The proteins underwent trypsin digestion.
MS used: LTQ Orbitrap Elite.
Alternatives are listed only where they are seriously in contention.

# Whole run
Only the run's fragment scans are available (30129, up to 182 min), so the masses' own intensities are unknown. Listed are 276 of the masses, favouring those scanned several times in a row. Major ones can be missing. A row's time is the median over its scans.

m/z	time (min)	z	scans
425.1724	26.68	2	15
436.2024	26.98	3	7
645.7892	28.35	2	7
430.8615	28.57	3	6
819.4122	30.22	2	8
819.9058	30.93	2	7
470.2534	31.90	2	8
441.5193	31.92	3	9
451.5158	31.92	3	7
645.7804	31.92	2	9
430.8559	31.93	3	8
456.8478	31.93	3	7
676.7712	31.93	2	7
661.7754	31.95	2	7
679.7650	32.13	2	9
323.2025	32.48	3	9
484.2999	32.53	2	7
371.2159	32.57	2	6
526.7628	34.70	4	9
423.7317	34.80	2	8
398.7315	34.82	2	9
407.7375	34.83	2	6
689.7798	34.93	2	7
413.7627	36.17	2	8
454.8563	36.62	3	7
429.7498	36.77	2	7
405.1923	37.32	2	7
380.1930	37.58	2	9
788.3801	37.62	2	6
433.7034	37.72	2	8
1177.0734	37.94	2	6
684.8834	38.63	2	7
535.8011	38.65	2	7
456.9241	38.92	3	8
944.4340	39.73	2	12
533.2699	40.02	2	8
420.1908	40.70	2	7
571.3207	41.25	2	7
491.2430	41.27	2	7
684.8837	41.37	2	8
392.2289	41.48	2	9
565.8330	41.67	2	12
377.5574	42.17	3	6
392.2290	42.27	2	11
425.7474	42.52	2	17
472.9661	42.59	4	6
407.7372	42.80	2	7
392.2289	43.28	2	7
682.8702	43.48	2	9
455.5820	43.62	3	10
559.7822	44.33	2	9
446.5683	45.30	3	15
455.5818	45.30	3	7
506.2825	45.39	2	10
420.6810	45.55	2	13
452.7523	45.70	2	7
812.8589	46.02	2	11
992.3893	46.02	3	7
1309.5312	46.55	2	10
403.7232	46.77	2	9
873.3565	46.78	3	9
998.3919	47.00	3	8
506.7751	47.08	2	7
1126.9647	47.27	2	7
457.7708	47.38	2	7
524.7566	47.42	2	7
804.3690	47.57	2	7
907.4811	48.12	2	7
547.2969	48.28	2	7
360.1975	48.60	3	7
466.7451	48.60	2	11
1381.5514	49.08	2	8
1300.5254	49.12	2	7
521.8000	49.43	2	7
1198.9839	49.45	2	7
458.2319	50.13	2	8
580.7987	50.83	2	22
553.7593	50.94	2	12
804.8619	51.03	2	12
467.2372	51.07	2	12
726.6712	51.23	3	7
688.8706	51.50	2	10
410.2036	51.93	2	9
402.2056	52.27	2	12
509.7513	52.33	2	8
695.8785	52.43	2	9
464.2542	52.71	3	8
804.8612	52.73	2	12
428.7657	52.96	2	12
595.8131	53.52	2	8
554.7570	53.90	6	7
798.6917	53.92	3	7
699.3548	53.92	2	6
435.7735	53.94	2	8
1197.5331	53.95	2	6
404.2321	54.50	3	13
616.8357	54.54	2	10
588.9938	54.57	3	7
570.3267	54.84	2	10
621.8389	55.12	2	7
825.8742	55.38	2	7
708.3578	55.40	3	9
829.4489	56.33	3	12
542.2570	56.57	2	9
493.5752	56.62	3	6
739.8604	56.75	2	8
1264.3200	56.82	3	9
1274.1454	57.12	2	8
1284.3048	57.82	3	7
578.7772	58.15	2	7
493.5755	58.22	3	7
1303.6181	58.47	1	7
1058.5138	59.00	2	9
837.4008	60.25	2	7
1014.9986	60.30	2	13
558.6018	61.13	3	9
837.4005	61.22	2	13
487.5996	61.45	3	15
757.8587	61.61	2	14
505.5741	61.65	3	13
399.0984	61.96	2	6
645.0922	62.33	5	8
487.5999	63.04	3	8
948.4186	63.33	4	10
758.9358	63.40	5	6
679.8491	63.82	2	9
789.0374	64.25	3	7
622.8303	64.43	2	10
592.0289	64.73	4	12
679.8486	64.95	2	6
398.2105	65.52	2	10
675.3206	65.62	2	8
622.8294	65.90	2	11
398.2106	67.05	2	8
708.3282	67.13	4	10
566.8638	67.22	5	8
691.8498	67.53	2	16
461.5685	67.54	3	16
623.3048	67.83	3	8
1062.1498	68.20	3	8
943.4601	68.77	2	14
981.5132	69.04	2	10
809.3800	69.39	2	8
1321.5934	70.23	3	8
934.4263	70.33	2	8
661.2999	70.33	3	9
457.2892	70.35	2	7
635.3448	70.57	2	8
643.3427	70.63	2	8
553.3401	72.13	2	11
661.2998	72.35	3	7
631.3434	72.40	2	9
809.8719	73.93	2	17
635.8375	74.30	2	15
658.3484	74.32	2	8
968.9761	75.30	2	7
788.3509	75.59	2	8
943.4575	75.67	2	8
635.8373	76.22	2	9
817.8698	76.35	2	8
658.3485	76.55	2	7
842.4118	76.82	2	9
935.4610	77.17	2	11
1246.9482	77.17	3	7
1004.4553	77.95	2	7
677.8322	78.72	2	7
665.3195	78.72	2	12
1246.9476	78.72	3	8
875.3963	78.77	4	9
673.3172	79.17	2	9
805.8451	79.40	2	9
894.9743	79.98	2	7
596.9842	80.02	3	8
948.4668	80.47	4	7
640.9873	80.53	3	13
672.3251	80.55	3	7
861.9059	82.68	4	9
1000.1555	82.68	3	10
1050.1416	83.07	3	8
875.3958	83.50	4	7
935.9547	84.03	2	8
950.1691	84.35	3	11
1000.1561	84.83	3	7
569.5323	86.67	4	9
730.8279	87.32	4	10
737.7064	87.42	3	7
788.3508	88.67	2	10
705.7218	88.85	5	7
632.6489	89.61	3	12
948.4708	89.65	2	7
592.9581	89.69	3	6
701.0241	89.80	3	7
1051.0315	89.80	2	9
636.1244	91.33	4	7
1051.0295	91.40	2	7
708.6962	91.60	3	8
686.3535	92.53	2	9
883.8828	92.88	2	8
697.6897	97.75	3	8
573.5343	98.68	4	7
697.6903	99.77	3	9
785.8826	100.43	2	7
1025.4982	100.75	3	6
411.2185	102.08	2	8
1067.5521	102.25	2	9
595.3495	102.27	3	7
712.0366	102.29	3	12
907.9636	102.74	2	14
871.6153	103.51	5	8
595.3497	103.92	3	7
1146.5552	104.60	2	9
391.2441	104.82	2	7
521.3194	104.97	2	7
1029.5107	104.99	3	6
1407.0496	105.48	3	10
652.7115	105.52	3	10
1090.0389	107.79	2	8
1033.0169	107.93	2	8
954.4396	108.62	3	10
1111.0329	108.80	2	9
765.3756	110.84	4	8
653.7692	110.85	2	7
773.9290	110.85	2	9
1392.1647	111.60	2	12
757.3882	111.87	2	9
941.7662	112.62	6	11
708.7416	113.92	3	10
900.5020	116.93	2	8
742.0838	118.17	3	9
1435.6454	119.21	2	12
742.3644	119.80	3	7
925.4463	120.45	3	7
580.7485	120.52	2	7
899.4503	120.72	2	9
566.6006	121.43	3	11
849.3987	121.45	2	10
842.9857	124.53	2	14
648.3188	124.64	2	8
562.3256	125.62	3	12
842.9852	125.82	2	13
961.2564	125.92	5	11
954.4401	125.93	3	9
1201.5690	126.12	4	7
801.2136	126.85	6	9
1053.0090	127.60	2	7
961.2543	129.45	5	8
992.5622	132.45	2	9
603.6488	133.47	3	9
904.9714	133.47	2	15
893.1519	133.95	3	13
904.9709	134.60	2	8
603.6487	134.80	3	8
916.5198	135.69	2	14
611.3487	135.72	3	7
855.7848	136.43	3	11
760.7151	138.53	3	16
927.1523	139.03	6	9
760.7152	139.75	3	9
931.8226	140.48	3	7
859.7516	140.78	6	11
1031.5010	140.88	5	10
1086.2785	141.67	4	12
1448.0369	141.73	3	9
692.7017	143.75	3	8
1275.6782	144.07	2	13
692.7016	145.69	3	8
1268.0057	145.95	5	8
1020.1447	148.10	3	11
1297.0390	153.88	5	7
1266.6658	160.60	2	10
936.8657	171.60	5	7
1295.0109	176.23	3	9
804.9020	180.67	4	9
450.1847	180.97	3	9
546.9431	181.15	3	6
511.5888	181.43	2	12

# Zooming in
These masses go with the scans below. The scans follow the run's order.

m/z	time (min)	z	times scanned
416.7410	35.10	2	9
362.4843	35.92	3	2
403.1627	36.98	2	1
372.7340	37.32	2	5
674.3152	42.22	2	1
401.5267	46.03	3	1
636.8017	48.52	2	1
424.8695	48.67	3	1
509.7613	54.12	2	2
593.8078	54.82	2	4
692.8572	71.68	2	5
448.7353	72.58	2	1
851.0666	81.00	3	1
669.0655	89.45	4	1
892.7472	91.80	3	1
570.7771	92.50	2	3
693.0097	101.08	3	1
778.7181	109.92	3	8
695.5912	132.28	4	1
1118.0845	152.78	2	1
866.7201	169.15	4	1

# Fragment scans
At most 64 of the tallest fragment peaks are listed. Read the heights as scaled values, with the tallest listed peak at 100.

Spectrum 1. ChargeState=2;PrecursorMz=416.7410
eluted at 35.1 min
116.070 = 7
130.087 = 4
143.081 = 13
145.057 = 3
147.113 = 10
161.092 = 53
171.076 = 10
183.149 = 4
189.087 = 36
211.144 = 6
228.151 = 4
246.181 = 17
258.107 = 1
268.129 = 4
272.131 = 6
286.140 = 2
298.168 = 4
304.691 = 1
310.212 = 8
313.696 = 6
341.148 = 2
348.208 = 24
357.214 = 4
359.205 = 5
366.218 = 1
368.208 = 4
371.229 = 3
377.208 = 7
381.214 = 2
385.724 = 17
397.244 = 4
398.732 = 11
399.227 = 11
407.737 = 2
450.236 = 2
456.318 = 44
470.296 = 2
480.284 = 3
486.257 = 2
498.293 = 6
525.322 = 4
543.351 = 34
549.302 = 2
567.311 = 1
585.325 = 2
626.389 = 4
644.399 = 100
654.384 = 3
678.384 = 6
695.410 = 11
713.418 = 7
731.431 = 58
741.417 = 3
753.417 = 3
Rank 1: TSTSPIVK (prob. 95%)
Matched peaks: y1-NH3 (130.087), y1 (147.113), a2 (161.092), b2-H2O (171.076), int. PI-CO (183.149), b2 (189.087), int. PI (211.144), y2 (246.181), int. TSP-H2O (268.129), int. TSP (286.140), int. PIV (310.212), y6-H2O^2 (313.696), y7-H2O^2 (357.214), y7^2 (366.218), int. SPIV (397.244), int. TSPI (399.227), parent-H2O^2 (407.737), y4 (456.318), y5 (543.351), y6-H2O (626.389), y6 (644.399), y7-H2O (713.418), y7 (731.431)

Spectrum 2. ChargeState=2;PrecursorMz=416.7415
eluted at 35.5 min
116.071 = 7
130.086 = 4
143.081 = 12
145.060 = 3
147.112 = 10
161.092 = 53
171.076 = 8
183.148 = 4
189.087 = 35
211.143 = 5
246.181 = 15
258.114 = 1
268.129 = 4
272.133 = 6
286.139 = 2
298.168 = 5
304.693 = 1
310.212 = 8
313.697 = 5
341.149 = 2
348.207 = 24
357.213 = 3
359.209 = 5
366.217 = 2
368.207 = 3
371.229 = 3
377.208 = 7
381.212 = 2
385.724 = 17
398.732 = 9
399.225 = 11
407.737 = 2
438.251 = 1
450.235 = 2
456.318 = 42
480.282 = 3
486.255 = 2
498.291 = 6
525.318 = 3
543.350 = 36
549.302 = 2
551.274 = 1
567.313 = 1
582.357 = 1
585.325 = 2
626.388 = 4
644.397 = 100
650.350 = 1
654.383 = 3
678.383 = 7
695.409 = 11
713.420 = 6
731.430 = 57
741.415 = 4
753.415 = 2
The same precursor as scan 1 and at about the same time. The peaks in common include scan 1's b2, y1, y2, y4, y5, y6, y7 and y7^2.
Rank 1: TSTSPIVK (prob. 95%)
Matched peaks: y1-NH3 (130.086), y1 (147.112), a2 (161.092), b2-H2O (171.076), int. PI-CO (183.148), b2 (189.087), int. PI (211.143), y2 (246.181), int. TSP-H2O (268.129), int. TSP (286.139), int. PIV (310.212), y6-H2O^2 (313.697), y7-H2O^2 (357.213), y7^2 (366.217), int. TSPI (399.225), parent-H2O^2 (407.737), y4 (456.318), y5 (543.350), y6-H2O (626.388), y6 (644.397), y7-H2O (713.420), y7 (731.430)

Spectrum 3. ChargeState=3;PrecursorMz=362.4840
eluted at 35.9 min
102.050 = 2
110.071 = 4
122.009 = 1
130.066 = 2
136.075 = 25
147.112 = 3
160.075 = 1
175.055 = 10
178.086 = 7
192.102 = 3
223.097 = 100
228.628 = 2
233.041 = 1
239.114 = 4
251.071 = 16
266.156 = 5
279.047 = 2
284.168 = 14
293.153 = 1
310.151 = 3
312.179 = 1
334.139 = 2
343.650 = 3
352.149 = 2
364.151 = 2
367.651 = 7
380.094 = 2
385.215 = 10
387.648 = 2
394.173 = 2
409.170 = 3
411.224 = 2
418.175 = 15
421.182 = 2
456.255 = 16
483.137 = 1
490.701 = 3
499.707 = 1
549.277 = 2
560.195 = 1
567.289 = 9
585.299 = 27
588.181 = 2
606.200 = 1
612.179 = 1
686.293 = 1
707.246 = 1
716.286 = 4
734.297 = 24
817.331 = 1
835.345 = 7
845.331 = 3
Rank 1: SYTC(mmts)EATHK (prob. 99%)
Matched peaks: immonium H (110.071), immonium Y (136.075), y1 (147.112), y4^2 (228.628), int. TH (239.114), int. C(mmts)E (279.047), y2 (284.168), y5^2 (293.153), int. ATH (310.151), b3-H2O (334.139), b3 (352.149), y6^2 (367.651), int. TC(mmts)E (380.094), y3 (385.215), y7-H2O^2 (409.170), y7^2 (418.175), y4 (456.255), b4-H2O (483.137), y8-H2O^2 (490.701), y8^2 (499.707), y5-H2O (567.289), y5 (585.299), b5-H2O (612.179), y6-H2O (716.286), y6 (734.297), y7-H2O (817.331), y7 (835.345)

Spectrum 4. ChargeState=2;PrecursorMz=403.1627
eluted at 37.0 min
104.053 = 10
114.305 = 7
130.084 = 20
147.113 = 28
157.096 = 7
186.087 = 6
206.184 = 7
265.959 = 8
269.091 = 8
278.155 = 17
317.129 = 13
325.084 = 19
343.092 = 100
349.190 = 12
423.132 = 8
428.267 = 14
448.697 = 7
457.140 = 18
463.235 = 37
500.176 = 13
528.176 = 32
Rank 1: unassigned

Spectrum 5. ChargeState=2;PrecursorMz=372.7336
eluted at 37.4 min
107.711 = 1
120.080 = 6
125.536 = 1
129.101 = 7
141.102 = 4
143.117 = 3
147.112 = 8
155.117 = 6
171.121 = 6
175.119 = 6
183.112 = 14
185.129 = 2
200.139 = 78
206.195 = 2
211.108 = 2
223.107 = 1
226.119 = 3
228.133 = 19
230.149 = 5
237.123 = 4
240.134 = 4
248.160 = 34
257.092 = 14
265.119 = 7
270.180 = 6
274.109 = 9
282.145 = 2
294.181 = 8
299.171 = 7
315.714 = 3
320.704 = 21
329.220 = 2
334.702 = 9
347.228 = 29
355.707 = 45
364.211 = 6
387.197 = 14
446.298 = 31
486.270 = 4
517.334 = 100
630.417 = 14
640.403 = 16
Rank 1: NLAVVTK (prob. 90%)
Matched peaks: y1-H2O (129.101), y1 (147.112), int. LA (185.129), a2 (200.139), b2-NH3 (211.108), b2 (228.133), y2-H2O (230.149), y2 (248.160), int. AVV (270.180), b3-NH3 (282.145), b3 (299.171), y6^2 (315.714), y3-H2O (329.220), y3 (347.228), y4 (446.298), y5 (517.334), y6 (630.417)

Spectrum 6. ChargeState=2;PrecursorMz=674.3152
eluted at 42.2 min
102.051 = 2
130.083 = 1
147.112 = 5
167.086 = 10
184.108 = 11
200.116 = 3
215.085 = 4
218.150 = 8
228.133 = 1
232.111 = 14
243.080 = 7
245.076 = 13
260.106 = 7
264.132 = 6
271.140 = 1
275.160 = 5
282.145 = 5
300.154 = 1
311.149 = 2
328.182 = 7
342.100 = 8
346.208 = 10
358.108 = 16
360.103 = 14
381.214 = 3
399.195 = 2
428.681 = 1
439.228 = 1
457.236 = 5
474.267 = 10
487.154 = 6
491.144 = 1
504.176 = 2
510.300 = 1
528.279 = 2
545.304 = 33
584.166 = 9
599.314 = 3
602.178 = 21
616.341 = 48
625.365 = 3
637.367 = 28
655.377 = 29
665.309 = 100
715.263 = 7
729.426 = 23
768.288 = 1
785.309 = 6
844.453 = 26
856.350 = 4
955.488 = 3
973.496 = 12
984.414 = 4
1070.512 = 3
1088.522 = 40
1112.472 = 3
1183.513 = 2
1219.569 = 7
Rank 1: QMDEDLAAQQAK (prob. 99%)
Matched peaks: y1 (147.112), y2 (218.150), a2 (232.111), b2-NH3 (243.080), int. DE (245.076), b2 (260.106), int. AAQ (271.140), int. DLA (300.154), y3 (346.208), b3-NH3 (358.108), int. DED (360.103), y4-NH3 (457.236), y4 (474.267), b4-NH3 (487.154), int. MDED (491.144), b4 (504.176), y5-NH3 (528.279), y5 (545.304), y6-NH3 (599.314), b5-NH3 (602.178), y6 (616.341), parent-H2O^2 (665.309), b6-NH3 (715.263), y7 (729.426), b7-H2O (785.309), y8 (844.453), b8-H2O (856.350), y9-H2O (955.488), y9 (973.496), b9-H2O (984.414), y10-H2O (1070.512), y10 (1088.522), b10-H2O (1112.472), b11-H2O (1183.513), y11 (1219.569)

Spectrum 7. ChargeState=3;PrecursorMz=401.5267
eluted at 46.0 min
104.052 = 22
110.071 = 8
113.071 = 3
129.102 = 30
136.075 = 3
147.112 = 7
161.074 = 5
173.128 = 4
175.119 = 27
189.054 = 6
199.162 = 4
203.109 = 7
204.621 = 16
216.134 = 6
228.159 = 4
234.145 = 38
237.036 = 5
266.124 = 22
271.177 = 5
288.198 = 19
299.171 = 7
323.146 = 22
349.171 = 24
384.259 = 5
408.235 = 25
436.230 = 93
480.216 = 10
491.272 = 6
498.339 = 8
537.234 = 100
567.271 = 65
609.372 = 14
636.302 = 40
Rank 1: HQGIMVGMDSK (prob. 99%)
Matched peaks: immonium M (104.052), immonium H (110.071), y1-H2O (129.102), y1 (147.112), y2-H2O (216.134), y2 (234.145), b2 (266.124), int. QGI (299.171), b3 (323.146), y3 (349.171), a4 (408.235), b4 (436.230), y4 (480.216), y5 (537.234), b5 (567.271), y6 (636.302)

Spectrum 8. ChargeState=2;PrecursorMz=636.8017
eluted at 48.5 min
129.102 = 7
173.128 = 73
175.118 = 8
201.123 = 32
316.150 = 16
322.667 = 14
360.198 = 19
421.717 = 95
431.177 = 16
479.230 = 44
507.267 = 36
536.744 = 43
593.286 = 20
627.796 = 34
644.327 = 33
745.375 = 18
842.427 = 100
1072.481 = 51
Rank 1: SLDDPTHFANR (prob. 99%)
Matched peaks: a2 (173.128), y1 (175.118), b2 (201.123), b3 (316.150), y5^2 (322.667), y3 (360.198), y7^2 (421.717), b4 (431.177), y8^2 (479.230), y4 (507.267), y9^2 (536.744), y10^2 (593.286), parent-H2O^2 (627.796), y5 (644.327), y6 (745.375), y7 (842.427), y9 (1072.481)

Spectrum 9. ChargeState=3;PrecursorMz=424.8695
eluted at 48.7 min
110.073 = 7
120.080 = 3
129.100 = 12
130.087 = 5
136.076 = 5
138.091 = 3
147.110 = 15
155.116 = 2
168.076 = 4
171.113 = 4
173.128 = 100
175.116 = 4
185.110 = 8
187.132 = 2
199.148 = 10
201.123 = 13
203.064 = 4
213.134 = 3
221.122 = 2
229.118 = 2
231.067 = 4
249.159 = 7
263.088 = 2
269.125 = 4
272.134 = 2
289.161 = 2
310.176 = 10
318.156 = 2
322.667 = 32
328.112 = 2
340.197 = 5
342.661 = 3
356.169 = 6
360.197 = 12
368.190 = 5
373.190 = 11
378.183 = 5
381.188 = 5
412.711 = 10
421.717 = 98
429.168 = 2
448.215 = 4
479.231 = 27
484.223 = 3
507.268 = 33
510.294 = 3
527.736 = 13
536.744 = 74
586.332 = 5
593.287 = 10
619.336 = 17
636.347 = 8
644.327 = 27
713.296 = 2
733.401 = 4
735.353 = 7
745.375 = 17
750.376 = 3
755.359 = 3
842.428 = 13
The same neutral mass as scan 8, in a different charge state and at about the same time. Shared peaks include that scan's y5, y5^2, y6, y7, y7^2, y8^2, y9^2 and y10^2.
Rank 1: SLDDPTHFANR (prob. 99%)
Matched peaks: immonium H (110.073), immonium F (120.080), a2 (173.128), y1 (175.116), b2 (201.123), int. LD (229.118), y2-NH3 (272.134), y2 (289.161), y5^2 (322.667), int. DDP (328.112), int. HFA (356.169), y3 (360.197), y6^2 (373.190), y7-H2O^2 (412.711), y7^2 (421.717), y8^2 (479.231), y4 (507.268), y9-H2O^2 (527.736), y9^2 (536.744), y10^2 (593.287), y5 (644.327), y6 (745.375), y7 (842.428)

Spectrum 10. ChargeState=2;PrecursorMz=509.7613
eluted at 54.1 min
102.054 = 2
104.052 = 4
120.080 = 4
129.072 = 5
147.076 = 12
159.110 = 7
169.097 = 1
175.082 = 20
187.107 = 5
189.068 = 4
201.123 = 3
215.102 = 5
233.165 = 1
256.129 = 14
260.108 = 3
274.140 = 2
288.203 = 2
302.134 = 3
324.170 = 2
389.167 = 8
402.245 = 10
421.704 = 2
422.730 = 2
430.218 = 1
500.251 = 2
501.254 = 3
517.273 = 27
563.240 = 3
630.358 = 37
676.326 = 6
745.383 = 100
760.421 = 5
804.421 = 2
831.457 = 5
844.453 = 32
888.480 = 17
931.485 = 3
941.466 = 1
Rank 1: SSVDIDNLR (prob. 99%)
Matched peaks: a2 (147.076), int. SV-H2O (169.097), int. SV (187.107), int. VD (215.102), b3-H2O (256.129), b3 (274.140), y2 (288.203), int. SVD (302.134), b4 (389.167), y3 (402.245), y7^2 (422.730), y4-NH3 (500.251), y4 (517.273), y5 (630.358), y6 (745.383), y7 (844.453), y8 (931.485)

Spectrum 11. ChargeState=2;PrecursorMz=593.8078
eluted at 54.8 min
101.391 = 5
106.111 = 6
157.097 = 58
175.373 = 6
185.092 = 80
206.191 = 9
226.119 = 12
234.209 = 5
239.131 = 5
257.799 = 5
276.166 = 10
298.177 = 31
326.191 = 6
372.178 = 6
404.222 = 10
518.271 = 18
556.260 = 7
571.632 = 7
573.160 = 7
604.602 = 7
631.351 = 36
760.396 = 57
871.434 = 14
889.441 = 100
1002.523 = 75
Rank 1: (+26)-SALEELNQTR (prob. 80%)
Matched peaks: a2 (157.097), b2 (185.092), y2 (276.166), b3 (298.177), int. LEE (372.178), y3 (404.222), y4 (518.271), b5 (556.260), y5 (631.351), y6 (760.396), y7-H2O (871.434), y7 (889.441), y8 (1002.523)

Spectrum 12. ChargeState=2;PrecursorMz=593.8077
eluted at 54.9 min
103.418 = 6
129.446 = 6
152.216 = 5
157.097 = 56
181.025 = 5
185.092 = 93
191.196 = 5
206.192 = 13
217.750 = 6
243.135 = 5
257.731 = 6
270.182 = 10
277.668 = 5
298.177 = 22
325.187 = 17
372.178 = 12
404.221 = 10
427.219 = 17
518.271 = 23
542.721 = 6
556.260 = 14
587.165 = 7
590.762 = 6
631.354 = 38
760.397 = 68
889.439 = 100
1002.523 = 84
Rank 1: (+26)-SALEELNQTR (prob. 85%)
Matched peaks: a2 (157.097), b2 (185.092), int. LE (243.135), a3 (270.182), b3 (298.177), int. LEE (372.178), y3 (404.221), b4 (427.219), y4 (518.271), b5 (556.260), y5 (631.354), y6 (760.397), y7 (889.439), y8 (1002.523)

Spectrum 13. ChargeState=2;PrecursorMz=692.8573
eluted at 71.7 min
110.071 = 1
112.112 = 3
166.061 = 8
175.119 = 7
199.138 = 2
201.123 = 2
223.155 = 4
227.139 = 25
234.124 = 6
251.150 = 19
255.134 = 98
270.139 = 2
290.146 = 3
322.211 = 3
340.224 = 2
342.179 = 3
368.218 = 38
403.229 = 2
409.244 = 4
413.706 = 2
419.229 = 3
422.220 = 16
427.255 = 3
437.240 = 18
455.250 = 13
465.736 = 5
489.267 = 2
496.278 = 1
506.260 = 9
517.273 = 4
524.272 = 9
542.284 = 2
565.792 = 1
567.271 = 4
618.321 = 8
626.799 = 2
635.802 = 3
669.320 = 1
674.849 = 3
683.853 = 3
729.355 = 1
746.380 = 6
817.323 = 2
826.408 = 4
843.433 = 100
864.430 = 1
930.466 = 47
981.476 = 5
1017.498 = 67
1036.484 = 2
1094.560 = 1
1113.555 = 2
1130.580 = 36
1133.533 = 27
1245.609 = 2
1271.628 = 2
Rank 1: (+26)-LDLSSPQTNLDR (prob. 85%)
Matched peaks: a1 (112.112), y1 (175.119), int. LS (201.123), a2 (227.139), b2 (255.134), y2 (290.146), a3 (340.224), b3 (368.218), y3 (403.229), y7-NH3^2 (413.706), y7^2 (422.220), a4 (427.255), b4-H2O (437.240), b4 (455.250), y8^2 (465.736), y4 (517.273), b5-H2O (524.272), b5 (542.284), y10^2 (565.792), y5 (618.321), int. PQTNLD (669.320), parent-H2O^2 (683.853), y6-NH3 (729.355), y6 (746.380), y7-NH3 (826.408), y7 (843.433), y8 (930.466), y9 (1017.498), y10-NH3 (1113.555), y10 (1130.580), y11 (1245.609)

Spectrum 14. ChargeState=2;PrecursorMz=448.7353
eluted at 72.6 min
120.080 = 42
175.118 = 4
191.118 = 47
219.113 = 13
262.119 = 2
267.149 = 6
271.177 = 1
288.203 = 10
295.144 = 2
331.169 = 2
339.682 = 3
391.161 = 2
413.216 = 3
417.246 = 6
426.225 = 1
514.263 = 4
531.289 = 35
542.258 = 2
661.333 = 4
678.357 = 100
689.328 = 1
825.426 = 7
Rank 1: AFFNELR (prob. 99%)
Matched peaks: immonium F (120.080), y1 (175.118), a2 (191.118), b2 (219.113), int. FN (262.119), int. FF-CO (267.149), y2-NH3 (271.177), y2 (288.203), int. FF (295.144), y5-NH3^2 (331.169), y5^2 (339.682), int. FNE (391.161), y6^2 (413.216), y3 (417.246), y4-NH3 (514.263), y4 (531.289), y5-NH3 (661.333), y5 (678.357), y6 (825.426)

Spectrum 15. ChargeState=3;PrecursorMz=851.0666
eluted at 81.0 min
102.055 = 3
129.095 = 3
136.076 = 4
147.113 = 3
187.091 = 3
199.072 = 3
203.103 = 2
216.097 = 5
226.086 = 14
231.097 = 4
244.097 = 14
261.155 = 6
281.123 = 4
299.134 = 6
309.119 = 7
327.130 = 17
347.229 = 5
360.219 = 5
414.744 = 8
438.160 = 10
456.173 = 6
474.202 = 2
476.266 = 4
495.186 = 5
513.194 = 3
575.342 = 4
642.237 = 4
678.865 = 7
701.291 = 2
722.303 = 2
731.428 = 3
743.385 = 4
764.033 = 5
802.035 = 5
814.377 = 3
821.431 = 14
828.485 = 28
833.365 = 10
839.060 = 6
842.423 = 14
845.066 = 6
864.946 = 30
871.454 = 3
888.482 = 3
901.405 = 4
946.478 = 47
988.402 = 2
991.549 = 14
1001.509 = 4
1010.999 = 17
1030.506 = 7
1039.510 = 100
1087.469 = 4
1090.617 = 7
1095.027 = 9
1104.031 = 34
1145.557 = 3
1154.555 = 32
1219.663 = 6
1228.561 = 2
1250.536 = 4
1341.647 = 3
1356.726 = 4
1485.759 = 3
Rank 1: ENTEGEYSGVEHEVYPGVVESIK (prob. 99%)
Matched peaks: a1 (102.055), immonium Y (136.076), y1 (147.113), int. TE-CO (203.103), a2 (216.097), b2-H2O (226.086), int. TE (231.097), b2 (244.097), b3-H2O (327.130), y3 (347.229), y8^2 (414.744), b4-H2O (456.173), b5-H2O (513.194), y5 (575.342), b6-H2O (642.237), y12^2 (678.865), y7 (731.428), y13^2 (743.385), y15^2 (821.431), y8 (828.485), parent-H2O^3 (845.066), y16^2 (864.946), y17^2 (946.478), y9 (991.549), y18^2 (1010.999), y19-H2O^2 (1030.506), y19^2 (1039.510), y10 (1090.617), y20-H2O^2 (1095.027), y20^2 (1104.031), y21-H2O^2 (1145.557), y21^2 (1154.555), y11 (1219.663), y12 (1356.726), y13 (1485.759)

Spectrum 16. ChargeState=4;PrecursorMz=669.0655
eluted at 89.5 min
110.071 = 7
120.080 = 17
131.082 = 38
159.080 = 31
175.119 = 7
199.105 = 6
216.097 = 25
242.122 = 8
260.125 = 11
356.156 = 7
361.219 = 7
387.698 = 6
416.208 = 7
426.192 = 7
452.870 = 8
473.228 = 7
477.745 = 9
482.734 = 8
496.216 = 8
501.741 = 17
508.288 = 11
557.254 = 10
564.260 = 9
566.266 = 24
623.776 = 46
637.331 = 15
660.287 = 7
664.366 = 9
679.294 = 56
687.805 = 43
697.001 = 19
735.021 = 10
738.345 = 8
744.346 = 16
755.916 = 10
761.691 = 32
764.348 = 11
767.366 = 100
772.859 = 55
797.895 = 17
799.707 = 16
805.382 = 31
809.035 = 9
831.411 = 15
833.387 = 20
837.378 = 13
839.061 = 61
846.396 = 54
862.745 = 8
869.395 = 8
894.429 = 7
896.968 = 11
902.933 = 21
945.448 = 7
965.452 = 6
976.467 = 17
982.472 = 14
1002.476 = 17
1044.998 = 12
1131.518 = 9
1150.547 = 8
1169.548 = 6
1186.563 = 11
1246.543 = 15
Rank 1: SATNPNHFLFGLQDEGNGHEFSVR (prob. 99%)
Matched peaks: immonium H (110.071), immonium F (120.080), a2 (131.082), y1 (175.119), int. TN (216.097), b3 (260.125), b4-H2O (356.156), y3 (361.219), y6^2 (387.698), y7^2 (416.208), b8-H2O^2 (426.192), y8^2 (473.228), b9-H2O^2 (482.734), y9^2 (501.741), y4 (508.288), y10-H2O^2 (557.254), y10^2 (566.266), y11^2 (623.776), y5 (637.331), y12-NH3^2 (679.294), y12^2 (687.805), y18^3 (697.001), y19^3 (735.021), y13^2 (744.346), y14-NH3^2 (764.348), y20^3 (767.366), y14^2 (772.859), y21^3 (805.382), y7 (831.411), y22^3 (839.061), y15^2 (846.396), y23^3 (862.745), b8 (869.395), y16-NH3^2 (894.429), y16^2 (902.933), y8 (945.448), b9-NH3 (965.452), y17^2 (976.467), b9 (982.472), y9 (1002.476), y18^2 (1044.998), y10 (1131.518), y20^2 (1150.547), b11 (1186.563), y11 (1246.543)

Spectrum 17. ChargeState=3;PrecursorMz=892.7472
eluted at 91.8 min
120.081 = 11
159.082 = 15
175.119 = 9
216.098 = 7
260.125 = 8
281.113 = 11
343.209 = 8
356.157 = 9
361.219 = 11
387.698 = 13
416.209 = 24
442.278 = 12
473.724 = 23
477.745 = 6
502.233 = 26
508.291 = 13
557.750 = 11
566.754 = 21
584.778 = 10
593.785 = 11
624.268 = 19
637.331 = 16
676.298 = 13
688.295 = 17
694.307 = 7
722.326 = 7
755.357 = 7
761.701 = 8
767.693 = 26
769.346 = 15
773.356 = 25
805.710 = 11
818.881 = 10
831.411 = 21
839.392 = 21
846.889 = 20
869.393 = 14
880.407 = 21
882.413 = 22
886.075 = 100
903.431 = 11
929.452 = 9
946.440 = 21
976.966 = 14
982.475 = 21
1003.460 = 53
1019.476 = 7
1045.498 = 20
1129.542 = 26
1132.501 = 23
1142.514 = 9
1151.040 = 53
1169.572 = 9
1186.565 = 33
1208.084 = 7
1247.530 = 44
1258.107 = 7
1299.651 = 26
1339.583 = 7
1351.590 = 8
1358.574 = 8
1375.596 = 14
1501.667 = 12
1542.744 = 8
Rank 1: SATNPNHFLFGLQDEGN(deam)GHEFSVR isolated at M+2 (prob. 90%)
Matched peaks: immonium F (120.081), y1 (175.119), int. TN (216.098), b3 (260.125), y3-H2O (343.209), b4-H2O (356.157), y3 (361.219), y6^2 (387.698), y7^2 (416.209), y8^2 (473.724), y9^2 (502.233), y4 (508.291), y10-H2O^2 (557.750), y10^2 (566.754), b11-H2O^2 (584.778), b11^2 (593.785), y11^2 (624.268), y5 (637.331), y12^2 (688.295), b7 (722.326), y14^2 (773.356), y21^3 (805.710), y7 (831.411), y22^3 (839.392), y15^2 (846.889), b8 (869.393), parent-H2O^3 (886.075), y16^2 (903.431), y8 (946.440), y17^2 (976.966), b9 (982.475), y9 (1003.460), y18^2 (1045.498), b10 (1129.542), y10 (1132.501), y20-NH3^2 (1142.514), y20^2 (1151.040), b11 (1186.565), y11 (1247.530), b12 (1299.651), y12-NH3 (1358.574), y12 (1375.596), b14 (1542.744)

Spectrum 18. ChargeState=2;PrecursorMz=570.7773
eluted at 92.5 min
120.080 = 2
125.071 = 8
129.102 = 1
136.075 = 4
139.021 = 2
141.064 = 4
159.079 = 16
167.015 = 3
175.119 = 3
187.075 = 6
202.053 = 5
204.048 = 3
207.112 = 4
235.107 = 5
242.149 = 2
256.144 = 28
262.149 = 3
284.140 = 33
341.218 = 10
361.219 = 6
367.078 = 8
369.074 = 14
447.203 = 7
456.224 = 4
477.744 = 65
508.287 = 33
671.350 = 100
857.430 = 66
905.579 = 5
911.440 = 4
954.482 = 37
Rank 1: DAPWYFVSR (prob. 99%)
Matched peaks: immonium F (120.080), immonium Y (136.075), a2 (159.079), y1 (175.119), int. PW-CO (256.144), y2 (262.149), int. PW (284.140), y3 (361.219), int. PWY (447.203), y7^2 (477.744), y4 (508.287), y5 (671.350), y6 (857.430), y7 (954.482)

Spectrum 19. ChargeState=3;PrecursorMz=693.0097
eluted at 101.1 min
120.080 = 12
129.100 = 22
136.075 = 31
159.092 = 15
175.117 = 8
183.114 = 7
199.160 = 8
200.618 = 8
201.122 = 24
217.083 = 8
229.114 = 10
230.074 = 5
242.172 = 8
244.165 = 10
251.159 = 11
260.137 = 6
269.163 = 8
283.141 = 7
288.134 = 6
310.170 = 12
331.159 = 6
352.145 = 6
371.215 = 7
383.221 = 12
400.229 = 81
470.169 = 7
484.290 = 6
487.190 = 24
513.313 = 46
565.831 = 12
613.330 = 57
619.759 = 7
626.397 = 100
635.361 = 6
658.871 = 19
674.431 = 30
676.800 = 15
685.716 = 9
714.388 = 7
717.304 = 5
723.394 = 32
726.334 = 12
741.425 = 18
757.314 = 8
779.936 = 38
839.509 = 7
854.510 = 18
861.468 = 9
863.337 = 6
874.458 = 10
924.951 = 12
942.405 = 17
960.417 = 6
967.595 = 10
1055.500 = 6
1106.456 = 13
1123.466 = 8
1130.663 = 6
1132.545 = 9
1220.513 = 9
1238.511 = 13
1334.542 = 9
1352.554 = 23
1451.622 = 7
Rank 1: EVFNAHDFYDNVLIPQR (prob. 99%)
Matched peaks: immonium F (120.080), immonium Y (136.075), y1 (175.117), y3^2 (200.618), a2 (201.122), b2 (229.114), y3 (400.229), y4 (513.313), b10^2 (619.759), y5 (626.397), b12-H2O^2 (717.304), y7 (839.509), y15^2 (924.951), b8-H2O (942.405), b8 (960.417), b9-NH3 (1106.456), b10 (1238.511), b11-H2O (1334.542), b11 (1352.554), b12 (1451.622)

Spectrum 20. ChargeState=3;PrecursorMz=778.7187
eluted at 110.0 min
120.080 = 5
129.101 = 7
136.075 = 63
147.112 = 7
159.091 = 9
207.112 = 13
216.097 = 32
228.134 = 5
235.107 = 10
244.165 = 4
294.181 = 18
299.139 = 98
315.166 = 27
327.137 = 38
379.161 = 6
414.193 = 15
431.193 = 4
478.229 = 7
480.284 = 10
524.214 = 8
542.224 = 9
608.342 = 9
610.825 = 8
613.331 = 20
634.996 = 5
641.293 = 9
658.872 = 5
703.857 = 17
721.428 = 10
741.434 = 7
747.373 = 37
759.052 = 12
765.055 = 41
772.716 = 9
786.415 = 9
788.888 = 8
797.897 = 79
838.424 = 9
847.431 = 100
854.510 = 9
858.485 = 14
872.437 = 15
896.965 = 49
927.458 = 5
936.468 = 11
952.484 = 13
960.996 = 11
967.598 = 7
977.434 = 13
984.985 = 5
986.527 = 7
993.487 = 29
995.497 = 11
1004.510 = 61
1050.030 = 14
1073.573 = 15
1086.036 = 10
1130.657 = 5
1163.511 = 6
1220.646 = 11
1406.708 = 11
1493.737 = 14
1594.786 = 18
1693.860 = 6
Rank 1: SFINQGDWGNREDLINDLVK isolated at M+1 (prob. 85%)
Matched peaks: immonium F (120.080), y1-H2O (129.101), y1 (147.112), immonium W (159.091), a2 (207.112), b2 (235.107), parent-NH3^3 (772.716), y13^2 (786.415), y15^2 (872.437), y16-H2O^2 (927.458), y16^2 (936.468), y17^2 (993.487), y18^2 (1050.030)

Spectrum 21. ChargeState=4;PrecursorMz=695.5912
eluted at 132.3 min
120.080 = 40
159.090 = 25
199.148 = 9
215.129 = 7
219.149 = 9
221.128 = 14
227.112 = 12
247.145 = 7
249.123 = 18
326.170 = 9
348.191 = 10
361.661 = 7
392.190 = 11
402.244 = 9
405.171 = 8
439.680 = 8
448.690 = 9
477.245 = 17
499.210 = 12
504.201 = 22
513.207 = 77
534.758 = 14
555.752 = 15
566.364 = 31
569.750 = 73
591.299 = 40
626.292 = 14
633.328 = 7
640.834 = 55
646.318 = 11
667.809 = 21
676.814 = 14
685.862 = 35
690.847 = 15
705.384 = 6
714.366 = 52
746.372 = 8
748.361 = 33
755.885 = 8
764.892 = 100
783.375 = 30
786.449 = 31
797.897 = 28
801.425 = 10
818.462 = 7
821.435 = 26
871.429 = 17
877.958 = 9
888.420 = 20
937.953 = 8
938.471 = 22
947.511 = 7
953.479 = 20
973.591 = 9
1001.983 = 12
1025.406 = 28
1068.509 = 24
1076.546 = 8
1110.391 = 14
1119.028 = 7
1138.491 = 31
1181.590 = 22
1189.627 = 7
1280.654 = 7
Rank 1: GFHQHDSSELITFVLDGIHEDLNR (prob. 99%)
Matched peaks: immonium F (120.080), int. FV-CO (219.149), int. TF-CO (221.128), int. FV (247.145), int. TF (249.123), int. TFV (348.191), y6^2 (392.190), y3 (402.244), b7^2 (405.171), b8-H2O^2 (439.680), b8^2 (448.690), y8^2 (477.245), b9-H2O^2 (504.201), b9^2 (513.207), y9^2 (534.758), b10^2 (569.750), y10^2 (591.299), b11^2 (626.292), y11^2 (640.834), y5 (646.318), b12-H2O^2 (667.809), b12^2 (676.814), y12^2 (714.366), y13-H2O^2 (755.885), y13^2 (764.892), y6 (783.375), y14^2 (821.435), y8 (953.479), b9 (1025.406), y9 (1068.509), b10 (1138.491), y10 (1181.590), y11 (1280.654)

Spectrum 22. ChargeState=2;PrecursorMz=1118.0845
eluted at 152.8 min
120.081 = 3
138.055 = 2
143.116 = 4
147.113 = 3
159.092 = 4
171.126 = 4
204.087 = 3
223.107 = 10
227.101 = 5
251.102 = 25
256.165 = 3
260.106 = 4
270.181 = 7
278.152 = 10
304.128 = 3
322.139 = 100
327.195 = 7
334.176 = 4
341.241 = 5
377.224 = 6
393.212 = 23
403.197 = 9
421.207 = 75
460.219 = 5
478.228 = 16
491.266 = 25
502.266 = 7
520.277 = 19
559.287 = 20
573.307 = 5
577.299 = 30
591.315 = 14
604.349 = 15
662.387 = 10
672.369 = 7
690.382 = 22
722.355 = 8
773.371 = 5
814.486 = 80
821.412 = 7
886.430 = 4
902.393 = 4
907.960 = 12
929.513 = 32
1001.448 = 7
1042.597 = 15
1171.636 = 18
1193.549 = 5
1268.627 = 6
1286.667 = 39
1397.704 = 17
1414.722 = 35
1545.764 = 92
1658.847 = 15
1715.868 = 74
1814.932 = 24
Rank 1: SYAVVGIMQDEIDPLLNVMK (prob. 90%)
Matched peaks: y1 (147.113), a2 (223.107), b2 (251.102), int. VVG (256.165), int. MQ (260.106), int. AVV (270.181), y2 (278.152), b3-H2O (304.128), b3 (322.139), int. YAV (334.176), y3 (377.224), a4 (393.212), b4-H2O (403.197), b4 (421.207), y4 (491.266), b5-H2O (502.266), b5 (520.277), b6-H2O (559.287), b6 (577.299), y5 (604.349), a7 (662.387), b7-H2O (672.369), b7 (690.382), y7 (814.486), y8 (929.513), y9 (1042.597), y10 (1171.636), b11 (1193.549), y11 (1286.667), y12-NH3 (1397.704), y12 (1414.722), y13 (1545.764), y14 (1658.847), y15 (1715.868), y16 (1814.932)

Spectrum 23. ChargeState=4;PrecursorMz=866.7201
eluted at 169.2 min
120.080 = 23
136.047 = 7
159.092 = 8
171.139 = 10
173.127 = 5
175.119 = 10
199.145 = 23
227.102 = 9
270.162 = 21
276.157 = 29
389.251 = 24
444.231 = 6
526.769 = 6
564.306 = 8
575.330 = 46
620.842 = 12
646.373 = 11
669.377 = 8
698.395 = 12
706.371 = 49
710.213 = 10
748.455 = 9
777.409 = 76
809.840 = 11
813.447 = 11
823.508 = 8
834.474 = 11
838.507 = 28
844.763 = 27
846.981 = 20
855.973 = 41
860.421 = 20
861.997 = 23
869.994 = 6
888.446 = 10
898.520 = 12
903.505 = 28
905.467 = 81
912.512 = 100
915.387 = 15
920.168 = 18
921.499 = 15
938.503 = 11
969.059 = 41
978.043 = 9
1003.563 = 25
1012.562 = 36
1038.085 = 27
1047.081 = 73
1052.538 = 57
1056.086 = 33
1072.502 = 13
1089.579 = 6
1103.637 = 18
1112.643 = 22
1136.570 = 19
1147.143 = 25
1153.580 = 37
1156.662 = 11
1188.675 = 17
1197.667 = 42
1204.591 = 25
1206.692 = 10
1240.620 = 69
Rank 1: VVAPPERKFSVWIGGSILSSLSTFQAMWITR (prob. 99%)
Matched peaks: immonium F (120.080), immonium W (159.092), y1 (175.119), b2 (199.145), int. PE (227.102), y3 (389.251), y7-H2O^2 (444.231), y8^2 (526.769), y4 (575.330), b18^3 (646.373), y5 (706.371), y6 (777.409), b16^2 (855.973), y7-NH3 (888.446), b17-H2O^2 (903.505), y7 (905.467), b17^2 (912.512), b26^3 (920.168), b18^2 (969.059), b19-H2O^2 (1003.563), b19^2 (1012.562), b20-H2O^2 (1047.081), y8 (1052.538), b20^2 (1056.086), b21-H2O^2 (1103.637), y9-NH3 (1136.570), b22-H2O^2 (1147.143), y9 (1153.580), b23-H2O^2 (1197.667), y10 (1240.620)

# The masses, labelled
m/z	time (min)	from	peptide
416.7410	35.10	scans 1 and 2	TSTSPIVK
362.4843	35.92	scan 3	SYTC(mmts)EATHK
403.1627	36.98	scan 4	not assigned
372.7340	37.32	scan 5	NLAVVTK
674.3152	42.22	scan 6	QMDEDLAAQQAK
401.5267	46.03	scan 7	HQGIMVGMDSK
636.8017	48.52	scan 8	SLDDPTHFANR
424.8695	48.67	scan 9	SLDDPTHFANR
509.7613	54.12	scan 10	SSVDIDNLR
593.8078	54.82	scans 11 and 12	(+26)-SALEELNQTR
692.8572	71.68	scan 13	(+26)-LDLSSPQTNLDR
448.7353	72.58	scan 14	AFFNELR
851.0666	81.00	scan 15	ENTEGEYSGVEHEVYPGVVESIK
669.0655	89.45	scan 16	SATNPNHFLFGLQDEGNGHEFSVR
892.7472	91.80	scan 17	SATNPNHFLFGLQDEGN(deam)GHEFSVR isolated at M+2
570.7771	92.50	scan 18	DAPWYFVSR
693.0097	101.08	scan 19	EVFNAHDFYDNVLIPQR
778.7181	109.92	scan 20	SFINQGDWGNREDLINDLVK isolated at M+1
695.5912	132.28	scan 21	GFHQHDSSELITFVLDGIHEDLNR
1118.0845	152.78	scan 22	SYAVVGIMQDEIDPLLNVMK
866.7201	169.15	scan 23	VVAPPERKFSVWIGGSILSSLSTFQAMWITR